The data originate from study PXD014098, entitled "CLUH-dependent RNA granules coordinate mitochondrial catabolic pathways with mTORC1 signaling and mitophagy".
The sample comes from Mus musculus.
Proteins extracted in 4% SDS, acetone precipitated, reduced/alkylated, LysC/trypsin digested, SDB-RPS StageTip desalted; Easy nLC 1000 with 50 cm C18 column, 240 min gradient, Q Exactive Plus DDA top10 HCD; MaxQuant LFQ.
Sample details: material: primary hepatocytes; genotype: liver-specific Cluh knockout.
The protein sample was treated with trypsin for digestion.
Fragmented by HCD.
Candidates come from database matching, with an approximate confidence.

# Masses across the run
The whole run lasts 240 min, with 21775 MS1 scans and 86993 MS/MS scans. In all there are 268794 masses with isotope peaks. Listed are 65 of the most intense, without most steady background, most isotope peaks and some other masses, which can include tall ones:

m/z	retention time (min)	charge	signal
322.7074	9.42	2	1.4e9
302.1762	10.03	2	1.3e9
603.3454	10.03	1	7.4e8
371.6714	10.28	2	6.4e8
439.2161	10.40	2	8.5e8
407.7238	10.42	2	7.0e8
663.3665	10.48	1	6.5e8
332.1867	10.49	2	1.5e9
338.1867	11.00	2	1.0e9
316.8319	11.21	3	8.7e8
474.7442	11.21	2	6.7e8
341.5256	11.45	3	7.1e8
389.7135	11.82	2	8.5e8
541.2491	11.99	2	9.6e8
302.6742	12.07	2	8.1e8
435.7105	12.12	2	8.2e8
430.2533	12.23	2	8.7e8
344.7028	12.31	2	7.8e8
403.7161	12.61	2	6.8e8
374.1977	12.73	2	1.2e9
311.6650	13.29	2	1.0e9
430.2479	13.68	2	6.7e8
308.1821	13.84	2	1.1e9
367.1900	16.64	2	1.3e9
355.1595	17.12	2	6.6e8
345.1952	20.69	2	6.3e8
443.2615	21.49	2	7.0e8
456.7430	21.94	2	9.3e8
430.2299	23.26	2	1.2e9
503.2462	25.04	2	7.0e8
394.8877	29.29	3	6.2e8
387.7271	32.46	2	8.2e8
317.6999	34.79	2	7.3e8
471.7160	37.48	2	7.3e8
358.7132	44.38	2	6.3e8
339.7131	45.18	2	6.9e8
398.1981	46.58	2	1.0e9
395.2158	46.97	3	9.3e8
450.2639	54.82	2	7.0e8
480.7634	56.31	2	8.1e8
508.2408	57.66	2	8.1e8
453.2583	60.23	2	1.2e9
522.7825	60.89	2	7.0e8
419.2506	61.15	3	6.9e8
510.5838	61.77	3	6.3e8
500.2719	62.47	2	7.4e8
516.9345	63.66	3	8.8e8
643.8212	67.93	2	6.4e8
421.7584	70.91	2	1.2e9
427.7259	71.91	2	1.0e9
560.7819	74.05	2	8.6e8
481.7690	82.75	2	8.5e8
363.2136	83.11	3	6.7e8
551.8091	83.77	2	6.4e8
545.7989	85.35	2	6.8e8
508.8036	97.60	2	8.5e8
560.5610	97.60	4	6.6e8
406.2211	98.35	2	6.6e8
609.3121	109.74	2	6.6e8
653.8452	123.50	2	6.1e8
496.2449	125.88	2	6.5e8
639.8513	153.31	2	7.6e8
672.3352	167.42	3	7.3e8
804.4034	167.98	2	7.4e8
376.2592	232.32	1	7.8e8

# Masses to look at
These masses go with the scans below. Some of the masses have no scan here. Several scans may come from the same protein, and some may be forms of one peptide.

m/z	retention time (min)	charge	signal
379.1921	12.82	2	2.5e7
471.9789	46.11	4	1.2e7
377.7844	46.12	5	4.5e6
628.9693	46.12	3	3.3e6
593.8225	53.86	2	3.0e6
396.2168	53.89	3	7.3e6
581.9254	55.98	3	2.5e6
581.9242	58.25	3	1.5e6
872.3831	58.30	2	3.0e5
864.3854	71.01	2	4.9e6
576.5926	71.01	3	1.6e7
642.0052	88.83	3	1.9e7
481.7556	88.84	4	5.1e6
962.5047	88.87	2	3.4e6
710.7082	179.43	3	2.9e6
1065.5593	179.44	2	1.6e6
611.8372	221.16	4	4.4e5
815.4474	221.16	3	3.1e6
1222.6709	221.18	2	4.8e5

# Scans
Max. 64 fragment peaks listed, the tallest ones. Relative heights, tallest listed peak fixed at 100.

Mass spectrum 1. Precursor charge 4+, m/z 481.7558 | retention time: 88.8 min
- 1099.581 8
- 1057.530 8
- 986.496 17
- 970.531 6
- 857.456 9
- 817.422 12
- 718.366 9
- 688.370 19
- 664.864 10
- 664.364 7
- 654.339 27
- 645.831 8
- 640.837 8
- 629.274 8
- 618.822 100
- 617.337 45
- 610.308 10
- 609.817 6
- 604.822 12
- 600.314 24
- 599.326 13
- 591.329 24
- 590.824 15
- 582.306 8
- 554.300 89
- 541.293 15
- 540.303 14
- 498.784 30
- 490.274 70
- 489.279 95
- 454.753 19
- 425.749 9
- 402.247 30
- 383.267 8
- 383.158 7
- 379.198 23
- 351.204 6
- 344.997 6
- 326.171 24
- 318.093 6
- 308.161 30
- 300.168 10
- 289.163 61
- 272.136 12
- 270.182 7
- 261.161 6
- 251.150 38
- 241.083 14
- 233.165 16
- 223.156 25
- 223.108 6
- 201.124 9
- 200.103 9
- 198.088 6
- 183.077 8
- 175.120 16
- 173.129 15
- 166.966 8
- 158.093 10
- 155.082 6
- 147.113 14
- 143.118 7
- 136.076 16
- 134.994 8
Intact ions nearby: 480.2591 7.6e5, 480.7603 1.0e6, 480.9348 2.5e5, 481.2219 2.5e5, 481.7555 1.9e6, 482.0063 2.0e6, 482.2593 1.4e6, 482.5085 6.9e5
Interpretation: HLDTLRATAQEAQSLGGR, probability 99%
Labelled peaks:
- 175.120: y1
- 289.163: y3
- 402.247: y4
- 489.279: y5
- 617.337: y6
- 688.370: y7
- 817.422: y8
- 251.150: b2
- 454.753: b8++
- 490.274: b9++
- 554.300: b10++
- 618.822: b11++
- 654.339: b12++
- 718.366: b13++
- 158.093: y1-NH3
- 272.136: y3-NH3
- 599.326: y6-H2O
- 600.314: y6-NH3
- 300.168: y6-H2O++
- 609.817: b11-H2O++
- 610.308: b11-NH3++
- 645.831: b12-NH3++
- 223.156: a2
- 173.129: int(SL-CO)
- 200.103: int(AQ)
- 201.124: int(SL)

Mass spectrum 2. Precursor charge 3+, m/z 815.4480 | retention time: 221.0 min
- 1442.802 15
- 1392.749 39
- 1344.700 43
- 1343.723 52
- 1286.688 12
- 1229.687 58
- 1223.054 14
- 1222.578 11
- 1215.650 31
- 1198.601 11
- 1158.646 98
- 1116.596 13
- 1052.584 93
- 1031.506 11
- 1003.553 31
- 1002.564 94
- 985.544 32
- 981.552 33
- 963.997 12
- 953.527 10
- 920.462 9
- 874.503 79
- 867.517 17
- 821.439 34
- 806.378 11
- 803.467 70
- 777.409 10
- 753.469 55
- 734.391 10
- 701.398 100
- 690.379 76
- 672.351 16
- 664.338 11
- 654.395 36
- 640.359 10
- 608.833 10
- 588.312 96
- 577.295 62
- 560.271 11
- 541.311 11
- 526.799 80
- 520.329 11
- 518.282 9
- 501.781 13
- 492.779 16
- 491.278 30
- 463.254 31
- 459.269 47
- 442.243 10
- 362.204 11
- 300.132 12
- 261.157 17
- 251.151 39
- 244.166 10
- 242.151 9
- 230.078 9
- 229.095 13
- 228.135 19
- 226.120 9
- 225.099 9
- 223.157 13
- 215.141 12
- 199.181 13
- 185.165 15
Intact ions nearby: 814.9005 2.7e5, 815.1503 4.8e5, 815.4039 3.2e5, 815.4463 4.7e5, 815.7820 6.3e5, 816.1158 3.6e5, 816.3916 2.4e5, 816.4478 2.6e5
Interpretation: GRLDVLVNNAYAGVQAILNTTNK, probability 99%
Labelled peaks:
- 261.157: y2
- 362.204: y3
- 463.254: y4
- 577.295: y5
- 690.379: y6
- 803.467: y7
- 874.503: y8
- 1002.564: y9
- 501.781: y9++
- 1158.646: y11
- 1229.687: y12
- 1392.749: y13
- 442.243: b4
- 541.311: b5
- 654.395: b6
- 753.469: b7
- 867.517: b8
- 981.552: b9
- 491.278: b9++
- 1052.584: b10
- 526.799: b10++
- 1215.650: b11
- 1286.688: b12
- 1343.723: b13
- 672.351: b13++
- 821.439: b16++
- 560.271: y5-NH3
- 985.544: y9-NH3
- 492.779: y9-H2O++
- 518.282: b10-NH3++
- 777.409: b15-NH3++
- 228.135: int(VQ)
- 229.095: int(NN)
- 300.132: int(NNA)

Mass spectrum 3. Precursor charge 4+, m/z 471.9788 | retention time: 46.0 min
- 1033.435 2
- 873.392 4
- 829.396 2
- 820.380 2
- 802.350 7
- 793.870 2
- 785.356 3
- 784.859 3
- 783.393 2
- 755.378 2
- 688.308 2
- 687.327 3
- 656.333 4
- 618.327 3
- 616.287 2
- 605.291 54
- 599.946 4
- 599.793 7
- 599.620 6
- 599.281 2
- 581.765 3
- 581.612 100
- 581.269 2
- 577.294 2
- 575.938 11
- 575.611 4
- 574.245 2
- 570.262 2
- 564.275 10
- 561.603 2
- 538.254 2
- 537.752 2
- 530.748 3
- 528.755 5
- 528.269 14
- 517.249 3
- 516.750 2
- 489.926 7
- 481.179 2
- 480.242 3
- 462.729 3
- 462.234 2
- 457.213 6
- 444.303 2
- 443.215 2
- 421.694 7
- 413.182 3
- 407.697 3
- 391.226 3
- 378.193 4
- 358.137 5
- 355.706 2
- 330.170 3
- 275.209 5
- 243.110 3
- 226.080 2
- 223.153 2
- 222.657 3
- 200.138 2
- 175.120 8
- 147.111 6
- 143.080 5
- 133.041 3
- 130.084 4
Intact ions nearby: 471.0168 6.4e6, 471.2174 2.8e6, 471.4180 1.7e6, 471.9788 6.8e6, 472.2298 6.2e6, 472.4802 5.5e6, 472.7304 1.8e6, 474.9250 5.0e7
Interpretation: AAC(+57.02)DRLAADC(+57.02)AHELRR, probability 99%
Labelled peaks:
- 175.120: y1
- 444.303: y3
- 222.657: y3++
- 355.706: y5++
- 391.226: y6++
- 528.755: y8++
- 564.275: y9++
- 599.793: y10++
- 656.333: y11++
- 489.926: y12+++
- 528.269: y13+++
- 581.612: y14+++
- 605.291: y15+++
- 143.080: b2
- 574.245: b5
- 687.327: b6
- 829.396: b8
- 462.234: y7-H2O++
- 462.729: y7-NH3++
- 783.393: y13-NH3++

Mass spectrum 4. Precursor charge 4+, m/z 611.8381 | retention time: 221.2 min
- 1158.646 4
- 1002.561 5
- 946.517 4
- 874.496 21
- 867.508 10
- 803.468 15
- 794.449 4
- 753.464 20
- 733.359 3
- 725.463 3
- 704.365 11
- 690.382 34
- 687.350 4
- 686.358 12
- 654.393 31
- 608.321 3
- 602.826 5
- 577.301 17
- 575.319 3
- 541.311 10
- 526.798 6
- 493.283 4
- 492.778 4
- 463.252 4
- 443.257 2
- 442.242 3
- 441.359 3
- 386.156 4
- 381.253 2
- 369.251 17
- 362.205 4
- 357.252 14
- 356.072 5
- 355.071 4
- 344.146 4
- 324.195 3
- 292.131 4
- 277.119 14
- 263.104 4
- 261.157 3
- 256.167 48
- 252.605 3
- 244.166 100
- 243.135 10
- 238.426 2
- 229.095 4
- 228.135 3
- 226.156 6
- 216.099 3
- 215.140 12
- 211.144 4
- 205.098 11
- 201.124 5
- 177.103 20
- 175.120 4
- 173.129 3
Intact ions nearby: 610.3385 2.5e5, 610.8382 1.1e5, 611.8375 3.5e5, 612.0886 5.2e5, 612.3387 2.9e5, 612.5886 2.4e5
The same neutral mass as scan 2, in a different charge state and at about the same time. Shared peaks include that scan's y3, y4, y5, y6, y7, y8, y9 and y11.
Interpretation: GRLDVLVNNAYAGVQAILNTTNK, probability 99%
Labelled peaks:
- 261.157: y2
- 362.205: y3
- 463.252: y4
- 577.301: y5
- 690.382: y6
- 803.468: y7
- 874.496: y8
- 1002.561: y9
- 1158.646: y11
- 442.242: b4
- 541.311: b5
- 654.393: b6
- 753.464: b7
- 867.508: b8
- 526.798: b10++
- 492.778: y9-H2O++
- 228.135: int(AGV)
- 292.131: int(YAG)
- 493.283: y9-H2O++ M+1

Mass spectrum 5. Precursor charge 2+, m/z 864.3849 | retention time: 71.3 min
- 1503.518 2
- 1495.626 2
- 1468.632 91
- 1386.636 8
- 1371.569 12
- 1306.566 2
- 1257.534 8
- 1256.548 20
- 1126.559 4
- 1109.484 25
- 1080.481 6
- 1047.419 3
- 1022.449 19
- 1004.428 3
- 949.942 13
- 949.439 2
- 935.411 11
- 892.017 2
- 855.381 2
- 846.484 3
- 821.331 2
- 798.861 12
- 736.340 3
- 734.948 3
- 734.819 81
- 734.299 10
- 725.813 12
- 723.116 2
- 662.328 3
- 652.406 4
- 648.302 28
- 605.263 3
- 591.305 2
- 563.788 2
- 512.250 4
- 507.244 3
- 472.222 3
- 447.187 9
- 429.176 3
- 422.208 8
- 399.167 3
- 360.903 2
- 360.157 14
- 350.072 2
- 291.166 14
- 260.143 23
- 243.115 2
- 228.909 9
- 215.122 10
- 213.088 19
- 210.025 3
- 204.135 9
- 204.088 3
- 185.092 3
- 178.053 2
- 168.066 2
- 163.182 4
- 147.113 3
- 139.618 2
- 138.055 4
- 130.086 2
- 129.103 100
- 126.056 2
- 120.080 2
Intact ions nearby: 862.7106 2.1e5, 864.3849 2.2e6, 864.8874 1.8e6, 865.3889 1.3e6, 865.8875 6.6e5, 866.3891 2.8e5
Interpretation: MKPDFSSAESPEMSGK, probability 99%
Labelled peaks:
- 147.113: y1
- 204.135: y2
- 291.166: y3
- 422.208: y4
- 648.302: y6
- 935.411: y9
- 1022.449: y10
- 1109.484: y11
- 1256.548: y12
- 1371.569: y13
- 1468.632: y14
- 734.819: y14++
- 798.861: y15++
- 260.143: b2
- 472.222: b4
- 1080.481: b10
- 1306.566: b12
- 129.103: y1-H2O
- 130.086: y1-NH3
- 1004.428: y10-H2O
- 725.813: y14-H2O++
- 243.115: b2-NH3
- 855.381: p-H2O++
- 185.092: int(SP)
- 213.088: int(PD)
- 360.157: int(PDF)
- 447.187: int(PDFS)
- 120.080: F immonium

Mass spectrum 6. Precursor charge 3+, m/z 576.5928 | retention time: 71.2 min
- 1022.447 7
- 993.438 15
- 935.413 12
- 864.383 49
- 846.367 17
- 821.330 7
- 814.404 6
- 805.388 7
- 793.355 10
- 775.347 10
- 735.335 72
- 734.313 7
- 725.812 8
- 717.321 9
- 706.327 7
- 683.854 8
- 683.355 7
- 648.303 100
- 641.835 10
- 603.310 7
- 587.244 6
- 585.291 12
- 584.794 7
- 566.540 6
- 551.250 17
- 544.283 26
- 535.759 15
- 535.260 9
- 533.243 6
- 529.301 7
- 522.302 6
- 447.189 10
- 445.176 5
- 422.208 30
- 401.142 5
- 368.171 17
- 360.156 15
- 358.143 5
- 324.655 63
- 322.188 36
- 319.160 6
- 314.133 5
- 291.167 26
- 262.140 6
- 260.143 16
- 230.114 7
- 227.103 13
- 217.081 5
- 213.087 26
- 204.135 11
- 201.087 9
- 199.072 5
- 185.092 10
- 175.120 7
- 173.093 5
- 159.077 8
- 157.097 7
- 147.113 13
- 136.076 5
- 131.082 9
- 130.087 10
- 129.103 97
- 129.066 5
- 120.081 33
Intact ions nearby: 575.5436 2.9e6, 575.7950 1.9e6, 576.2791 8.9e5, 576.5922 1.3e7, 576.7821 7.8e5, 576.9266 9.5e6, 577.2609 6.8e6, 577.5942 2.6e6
The same neutral mass as scan 5, at another charge and at about the same time. Recurring here: that scan's b2, y1, y2, y3, y4, y6, y9 and y10.
Interpretation: MKPDFSSAESPEMSGK, probability 99%
Labelled peaks:
- 147.113: y1
- 204.135: y2
- 291.167: y3
- 422.208: y4
- 551.250: y5
- 648.303: y6
- 324.655: y6++
- 735.335: y7
- 368.171: y7++
- 935.413: y9
- 1022.447: y10
- 260.143: b2
- 706.327: b6
- 793.355: b7
- 993.438: b9
- 129.103: y1-H2O
- 130.087: y1-NH3
- 533.243: y5-H2O
- 717.321: y7-H2O
- 725.812: y14-H2O++
- 775.347: b7-H2O
- 864.383: p++
- 131.082: int(SA-CO)
- 157.097: int(SP-CO)
- 159.077: int(SA)
- 173.093: int(AE-CO)
- 185.092: int(SP)
- 199.072: int(ES-H2O)
- 201.087: int(AE)
- 213.087: int(PD)
- 217.081: int(ES)
- 227.103: int(PE)
- 314.133: int(ESP)
- 358.143: int(PEM)
- 360.156: int(PDF)
- 445.176: int(SPEM)
- 447.189: int(PDFS)
- 120.081: F immonium

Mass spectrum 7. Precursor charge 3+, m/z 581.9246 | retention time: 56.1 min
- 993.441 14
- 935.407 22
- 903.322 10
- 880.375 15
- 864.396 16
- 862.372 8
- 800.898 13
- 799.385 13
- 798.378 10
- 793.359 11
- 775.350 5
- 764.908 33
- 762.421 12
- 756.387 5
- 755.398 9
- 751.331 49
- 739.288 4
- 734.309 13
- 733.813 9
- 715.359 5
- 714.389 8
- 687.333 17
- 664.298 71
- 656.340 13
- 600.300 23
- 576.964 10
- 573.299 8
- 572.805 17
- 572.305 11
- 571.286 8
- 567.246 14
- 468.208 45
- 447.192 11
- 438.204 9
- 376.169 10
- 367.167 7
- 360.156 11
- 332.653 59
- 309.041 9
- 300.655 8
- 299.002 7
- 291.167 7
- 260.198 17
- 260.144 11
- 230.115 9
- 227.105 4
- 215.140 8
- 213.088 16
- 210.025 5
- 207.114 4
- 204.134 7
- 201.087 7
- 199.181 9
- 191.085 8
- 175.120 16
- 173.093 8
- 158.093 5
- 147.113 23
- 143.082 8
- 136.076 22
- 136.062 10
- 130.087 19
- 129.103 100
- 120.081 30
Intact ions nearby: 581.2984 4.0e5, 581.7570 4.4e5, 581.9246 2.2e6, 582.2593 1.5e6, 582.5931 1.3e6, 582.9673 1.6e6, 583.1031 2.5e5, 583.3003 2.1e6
Compared with scan 6, this peptide measures about 16.00 Da heavier. Recurring here: that scan's b2, b7, b9, y1, y2 and y3. Moved by the same mass, divided by the ion's charge: scan 6's y4 to 438.204, y5 to 567.246, y6 to 664.298, y6++ to 332.653, y7 to 751.331.
Interpretation: MKPDFSSAESPEM(+15.99)SGK, probability 99%
Labelled peaks:
- 147.113: y1
- 204.134: y2
- 291.167: y3
- 438.204: y4
- 567.246: y5
- 664.298: y6
- 332.653: y6++
- 751.331: y7
- 376.169: y7++
- 880.375: y8
- 260.144: b2
- 793.359: b7
- 864.396: b8
- 993.441: b9
- 129.103: y1-H2O
- 130.087: y1-NH3
- 600.300: y6-CH4SO
- 300.655: y6-CH4SO++
- 687.333: y7-CH4SO
- 734.309: y7-NH3
- 367.167: y7-H2O++
- 733.813: y14-H2O++
- 775.350: b7-H2O
- 173.093: int(AE-CO)
- 201.087: int(AE)
- 213.088: int(PD)
- 227.105: int(PE)
- 360.156: int(PDF)
- 447.192: int(PDFS)
- 120.081: F immonium

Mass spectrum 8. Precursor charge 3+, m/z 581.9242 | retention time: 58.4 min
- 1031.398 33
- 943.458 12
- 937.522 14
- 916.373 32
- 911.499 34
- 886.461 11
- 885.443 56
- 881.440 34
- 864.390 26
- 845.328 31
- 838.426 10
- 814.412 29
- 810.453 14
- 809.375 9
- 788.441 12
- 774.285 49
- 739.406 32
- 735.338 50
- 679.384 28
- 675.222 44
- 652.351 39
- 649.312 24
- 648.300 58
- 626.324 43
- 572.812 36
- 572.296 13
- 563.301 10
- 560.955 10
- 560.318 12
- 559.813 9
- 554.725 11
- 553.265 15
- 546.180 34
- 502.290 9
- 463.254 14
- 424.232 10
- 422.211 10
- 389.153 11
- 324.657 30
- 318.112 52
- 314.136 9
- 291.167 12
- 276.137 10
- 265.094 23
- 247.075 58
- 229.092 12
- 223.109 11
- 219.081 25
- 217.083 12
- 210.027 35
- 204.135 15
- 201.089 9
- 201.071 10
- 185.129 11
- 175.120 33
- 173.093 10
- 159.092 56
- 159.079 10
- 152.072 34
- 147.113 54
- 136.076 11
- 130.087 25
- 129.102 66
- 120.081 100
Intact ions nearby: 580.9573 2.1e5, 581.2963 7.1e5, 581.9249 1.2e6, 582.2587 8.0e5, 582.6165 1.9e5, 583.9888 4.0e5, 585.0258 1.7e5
The same precursor as scan 7, but 2 min later. A modification may sit on another residue here, which would move the fragments between the two sites. Shared peaks include scan 7's y1, y2 and y3.
Interpretation: M(+15.99)KPDFSSAESPEMSGK, probability 99%
Labelled peaks:
- 147.113: y1
- 204.135: y2
- 291.167: y3
- 422.211: y4
- 648.300: y6
- 324.657: y6++
- 735.338: y7
- 864.390: y8
- 276.137: b2
- 129.102: y1-H2O
- 130.087: y1-NH3
- 314.136: int(ESP)
- 120.081: F immonium

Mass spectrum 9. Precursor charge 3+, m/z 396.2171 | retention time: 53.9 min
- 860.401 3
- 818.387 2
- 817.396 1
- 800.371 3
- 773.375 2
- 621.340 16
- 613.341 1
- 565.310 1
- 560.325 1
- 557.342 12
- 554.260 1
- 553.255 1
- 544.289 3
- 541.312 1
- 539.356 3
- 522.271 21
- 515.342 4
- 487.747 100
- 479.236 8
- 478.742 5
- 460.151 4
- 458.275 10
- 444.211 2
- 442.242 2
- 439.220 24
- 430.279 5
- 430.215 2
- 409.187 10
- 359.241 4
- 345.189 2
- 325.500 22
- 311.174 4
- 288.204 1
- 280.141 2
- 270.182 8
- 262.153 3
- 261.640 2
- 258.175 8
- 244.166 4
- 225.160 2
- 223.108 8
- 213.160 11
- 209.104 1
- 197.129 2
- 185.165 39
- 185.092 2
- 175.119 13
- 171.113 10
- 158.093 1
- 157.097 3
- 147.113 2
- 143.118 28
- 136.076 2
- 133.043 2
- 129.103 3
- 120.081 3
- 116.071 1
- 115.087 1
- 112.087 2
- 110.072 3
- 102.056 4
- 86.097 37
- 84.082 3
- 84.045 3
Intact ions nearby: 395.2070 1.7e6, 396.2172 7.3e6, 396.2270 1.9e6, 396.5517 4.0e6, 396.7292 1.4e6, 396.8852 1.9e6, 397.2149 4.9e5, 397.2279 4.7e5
Interpretation: VLPSC(+57.02)DLARR, probability 99%
Labelled peaks:
- 175.119: y1
- 515.342: y4
- 258.175: y4++
- 439.220: y7++
- 487.747: y8++
- 325.500: y8+++
- 544.289: y9++
- 213.160: b2
- 158.093: y1-NH3
- 613.341: y5-NH3
- 773.375: y6-NH3
- 860.401: y7-NH3
- 430.215: y7-H2O++
- 478.742: y8-H2O++
- 479.236: y8-NH3++
- 185.165: a2
- 157.097: int(PS-CO)
- 185.092: int(PS)
- 460.151: int(PSC(+57.02)D)
- 86.097: L/I immonium
- 112.087: R-NH3 immonium
- 133.043: C(cam) immonium
Likely also present: GLVLM(+15.99)SR, 2+, precursor 396.23. Ions: b2 171.113, y2 262.153, b3 270.182, y3 409.187, y4 522.271, y5 621.340

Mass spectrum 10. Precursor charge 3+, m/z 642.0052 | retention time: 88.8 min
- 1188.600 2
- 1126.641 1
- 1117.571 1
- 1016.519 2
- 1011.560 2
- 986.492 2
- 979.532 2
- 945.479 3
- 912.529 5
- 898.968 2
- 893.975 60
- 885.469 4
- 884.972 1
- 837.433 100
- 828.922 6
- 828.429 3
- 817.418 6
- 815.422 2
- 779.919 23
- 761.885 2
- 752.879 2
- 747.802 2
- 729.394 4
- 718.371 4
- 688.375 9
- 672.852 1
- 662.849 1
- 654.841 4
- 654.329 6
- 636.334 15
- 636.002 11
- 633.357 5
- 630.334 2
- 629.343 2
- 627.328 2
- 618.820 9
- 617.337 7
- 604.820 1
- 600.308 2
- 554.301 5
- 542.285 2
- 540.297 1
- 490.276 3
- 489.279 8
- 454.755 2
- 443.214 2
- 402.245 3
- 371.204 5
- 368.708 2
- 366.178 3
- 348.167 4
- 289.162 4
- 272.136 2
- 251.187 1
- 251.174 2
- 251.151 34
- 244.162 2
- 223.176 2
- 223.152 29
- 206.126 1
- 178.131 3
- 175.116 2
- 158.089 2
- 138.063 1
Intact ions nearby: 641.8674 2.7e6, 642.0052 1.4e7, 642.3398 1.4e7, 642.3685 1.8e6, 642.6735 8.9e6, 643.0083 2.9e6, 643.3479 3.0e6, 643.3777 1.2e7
Same neutral mass as scan 1, at another charge and at about the same time. Shared peaks include scan 1's b11++, b13++, y3, y4, y5, y6, y7 and y8.
Interpretation: HLDTLRATAQEAQSLGGR, probability 99%
Labelled peaks:
- 289.162: y3
- 402.245: y4
- 489.279: y5
- 617.337: y6
- 688.375: y7
- 817.418: y8
- 945.479: y9
- 1016.519: y10
- 1117.571: y11
- 1188.600: y12
- 672.852: y13++
- 729.394: y14++
- 779.919: y15++
- 837.433: y16++
- 893.975: y17++
- 251.151: b2
- 366.178: b3
- 368.708: b6++
- 454.755: b8++
- 979.532: b9
- 554.301: b10++
- 618.820: b11++
- 718.371: b13++
- 761.885: b14++
- 272.136: y3-NH3
- 600.308: y6-NH3
- 828.429: y16-H2O++
- 828.922: y16-NH3++
- 884.972: y17-H2O++
- 885.469: y17-NH3++
- 348.167: b3-H2O
- 752.879: b14-H2O++
- 636.002: p-H2O+++
- 636.334: p-NH3+++

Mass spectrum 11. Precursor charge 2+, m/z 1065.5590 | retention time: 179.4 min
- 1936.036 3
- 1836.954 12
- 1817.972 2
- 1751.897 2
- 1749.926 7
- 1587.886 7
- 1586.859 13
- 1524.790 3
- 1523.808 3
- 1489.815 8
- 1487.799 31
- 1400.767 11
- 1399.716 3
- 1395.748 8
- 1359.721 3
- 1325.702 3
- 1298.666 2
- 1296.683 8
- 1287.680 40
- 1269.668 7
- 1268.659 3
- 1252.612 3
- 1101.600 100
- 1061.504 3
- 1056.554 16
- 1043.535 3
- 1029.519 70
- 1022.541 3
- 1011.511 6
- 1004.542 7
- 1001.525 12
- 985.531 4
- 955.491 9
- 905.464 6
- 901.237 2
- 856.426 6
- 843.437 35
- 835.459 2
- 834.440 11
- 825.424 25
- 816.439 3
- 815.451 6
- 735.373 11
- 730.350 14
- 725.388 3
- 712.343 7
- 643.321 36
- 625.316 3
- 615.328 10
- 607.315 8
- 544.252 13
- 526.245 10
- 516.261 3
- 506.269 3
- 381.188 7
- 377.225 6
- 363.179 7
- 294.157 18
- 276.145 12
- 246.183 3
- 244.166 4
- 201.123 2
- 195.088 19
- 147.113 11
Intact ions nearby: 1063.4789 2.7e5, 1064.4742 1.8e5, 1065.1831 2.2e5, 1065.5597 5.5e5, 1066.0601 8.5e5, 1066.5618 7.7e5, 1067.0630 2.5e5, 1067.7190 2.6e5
Interpretation: HGVSYVSLWPGLVQTEMVK, probability 99%
Labelled peaks:
- 147.113: y1
- 246.183: y2
- 377.225: y3
- 506.269: y4
- 607.315: y5
- 735.373: y6
- 834.440: y7
- 1004.542: y9
- 1101.600: y10
- 1287.680: y11
- 1400.767: y12
- 1487.799: y13
- 1586.859: y14
- 1749.926: y15
- 1836.954: y16
- 1936.036: y17
- 195.088: b2
- 294.157: b3
- 381.188: b4
- 544.252: b5
- 643.321: b6
- 730.350: b7
- 843.437: b8
- 1029.519: b9
- 1296.683: b12
- 1395.748: b13
- 1523.808: b14
- 816.439: y7-H2O
- 1269.668: y11-H2O
- 276.145: b3-H2O
- 363.179: b4-H2O
- 526.245: b5-H2O
- 625.316: b6-H2O
- 712.343: b7-H2O
- 825.424: b8-H2O
- 1011.511: b9-H2O
- 516.261: a5
- 615.328: a6
- 1001.525: a9
- 1056.554: p-H2O++
- 201.123: int(SL)

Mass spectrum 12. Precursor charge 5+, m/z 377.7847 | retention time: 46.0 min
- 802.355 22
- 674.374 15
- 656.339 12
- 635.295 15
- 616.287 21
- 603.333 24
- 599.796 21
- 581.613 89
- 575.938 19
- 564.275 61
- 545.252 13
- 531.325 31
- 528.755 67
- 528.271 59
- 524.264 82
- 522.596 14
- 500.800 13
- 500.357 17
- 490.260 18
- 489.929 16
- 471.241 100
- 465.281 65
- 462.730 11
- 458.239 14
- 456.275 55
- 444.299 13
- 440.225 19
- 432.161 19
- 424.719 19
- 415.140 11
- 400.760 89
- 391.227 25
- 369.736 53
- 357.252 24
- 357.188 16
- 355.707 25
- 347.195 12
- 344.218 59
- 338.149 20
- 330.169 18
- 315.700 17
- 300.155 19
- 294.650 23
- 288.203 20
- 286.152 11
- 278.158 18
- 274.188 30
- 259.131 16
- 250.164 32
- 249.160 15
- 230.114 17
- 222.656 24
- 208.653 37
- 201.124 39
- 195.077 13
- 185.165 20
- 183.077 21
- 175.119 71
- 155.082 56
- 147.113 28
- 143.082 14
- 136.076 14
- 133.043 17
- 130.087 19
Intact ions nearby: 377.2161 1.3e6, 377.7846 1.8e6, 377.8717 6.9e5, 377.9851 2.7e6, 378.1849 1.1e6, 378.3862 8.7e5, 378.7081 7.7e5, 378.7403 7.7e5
Same neutral mass as scan 3, in a different charge state and at about the same time. The peaks in common include scan 3's y6++, y8++, y9++, y10++, y11++, y12+++, y13+++ and y14+++.
Interpretation: AAC(+57.02)DRLAADC(+57.02)AHELRR, probability 99%
Labelled peaks:
- 175.119: y1
- 222.656: y3++
- 355.707: y5++
- 391.227: y6++
- 471.241: y7++
- 528.755: y8++
- 564.275: y9++
- 599.796: y10++
- 656.339: y11++
- 489.929: y12+++
- 528.271: y13+++
- 581.613: y14+++
- 143.082: b2
- 347.195: y5-NH3++
- 462.730: y7-NH3++
- 338.149: int(AHE)
- 545.252: int(C(+57.02)DRL)
- 133.043: C(cam) immonium
- 490.260: y12+++ M+1

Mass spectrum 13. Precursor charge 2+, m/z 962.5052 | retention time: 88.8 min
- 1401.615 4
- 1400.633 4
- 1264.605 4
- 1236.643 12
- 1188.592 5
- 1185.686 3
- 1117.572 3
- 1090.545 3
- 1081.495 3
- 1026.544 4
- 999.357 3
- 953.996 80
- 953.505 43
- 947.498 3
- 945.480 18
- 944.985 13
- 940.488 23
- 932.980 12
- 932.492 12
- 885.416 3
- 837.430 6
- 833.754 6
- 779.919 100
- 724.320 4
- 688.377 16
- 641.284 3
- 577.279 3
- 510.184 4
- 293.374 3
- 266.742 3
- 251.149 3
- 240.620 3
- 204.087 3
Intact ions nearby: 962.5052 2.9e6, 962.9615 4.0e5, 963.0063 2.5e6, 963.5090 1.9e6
The same neutral mass as scan 10, at another charge and at about the same time. The peaks in common include scan 10's b2, y7, y9, y11, y12, y15++ and y16++.
Interpretation: HLDTLRATAQEAQSLGGR, probability 90%
Labelled peaks:
- 688.377: y7
- 945.480: y9
- 1117.572: y11
- 1188.592: y12
- 779.919: y15++
- 837.430: y16++
- 251.149: b2
- 1236.643: b11
- 1090.545: b10-NH3
- 953.505: p-H2O++
- 953.996: p-NH3++

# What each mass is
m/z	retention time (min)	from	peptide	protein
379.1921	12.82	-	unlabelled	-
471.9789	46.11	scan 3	AAC(+57.02)DRLAADC(+57.02)AHELRR	Dhrs1
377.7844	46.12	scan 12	AAC(+57.02)DRLAADC(+57.02)AHELRR	Dhrs1
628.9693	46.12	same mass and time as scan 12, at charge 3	AAC(+57.02)DRLAADC(+57.02)AHELRR	Dhrs1
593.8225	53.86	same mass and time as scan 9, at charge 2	VLPSC(+57.02)DLARR	Dhrs1
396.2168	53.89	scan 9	VLPSC(+57.02)DLARR	Dhrs1
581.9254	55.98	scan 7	MKPDFSSAESPEM(+15.99)SGK	Dhrs1
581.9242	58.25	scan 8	M(+15.99)KPDFSSAESPEMSGK	Dhrs1
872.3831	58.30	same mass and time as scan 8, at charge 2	M(+15.99)KPDFSSAESPEMSGK	Dhrs1
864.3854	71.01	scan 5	MKPDFSSAESPEMSGK	Dhrs1
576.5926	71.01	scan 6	MKPDFSSAESPEMSGK	Dhrs1
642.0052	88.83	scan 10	HLDTLRATAQEAQSLGGR	Dhrs1
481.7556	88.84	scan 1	HLDTLRATAQEAQSLGGR	Dhrs1
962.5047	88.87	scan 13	HLDTLRATAQEAQSLGGR	Dhrs1
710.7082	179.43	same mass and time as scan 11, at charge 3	HGVSYVSLWPGLVQTEMVK	Dhrs1
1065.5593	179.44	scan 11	HGVSYVSLWPGLVQTEMVK	Dhrs1
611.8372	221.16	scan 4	GRLDVLVNNAYAGVQAILNTTNK	Dhrs1
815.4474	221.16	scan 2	GRLDVLVNNAYAGVQAILNTTNK	Dhrs1
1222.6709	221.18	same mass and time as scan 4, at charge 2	GRLDVLVNNAYAGVQAILNTTNK	Dhrs1

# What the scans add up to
- Scans 1, 2, 3, 4, 5, 6, 7, 8, 9, 10, 11, 12 and 13: 6 peptides of Dehydrogenase/reductase SDR family member 1 (Dhrs1, Q99L04). These scans cover residues 40-57, 84-106, 168-202, 219-234 and 252-261 of its 313 residues.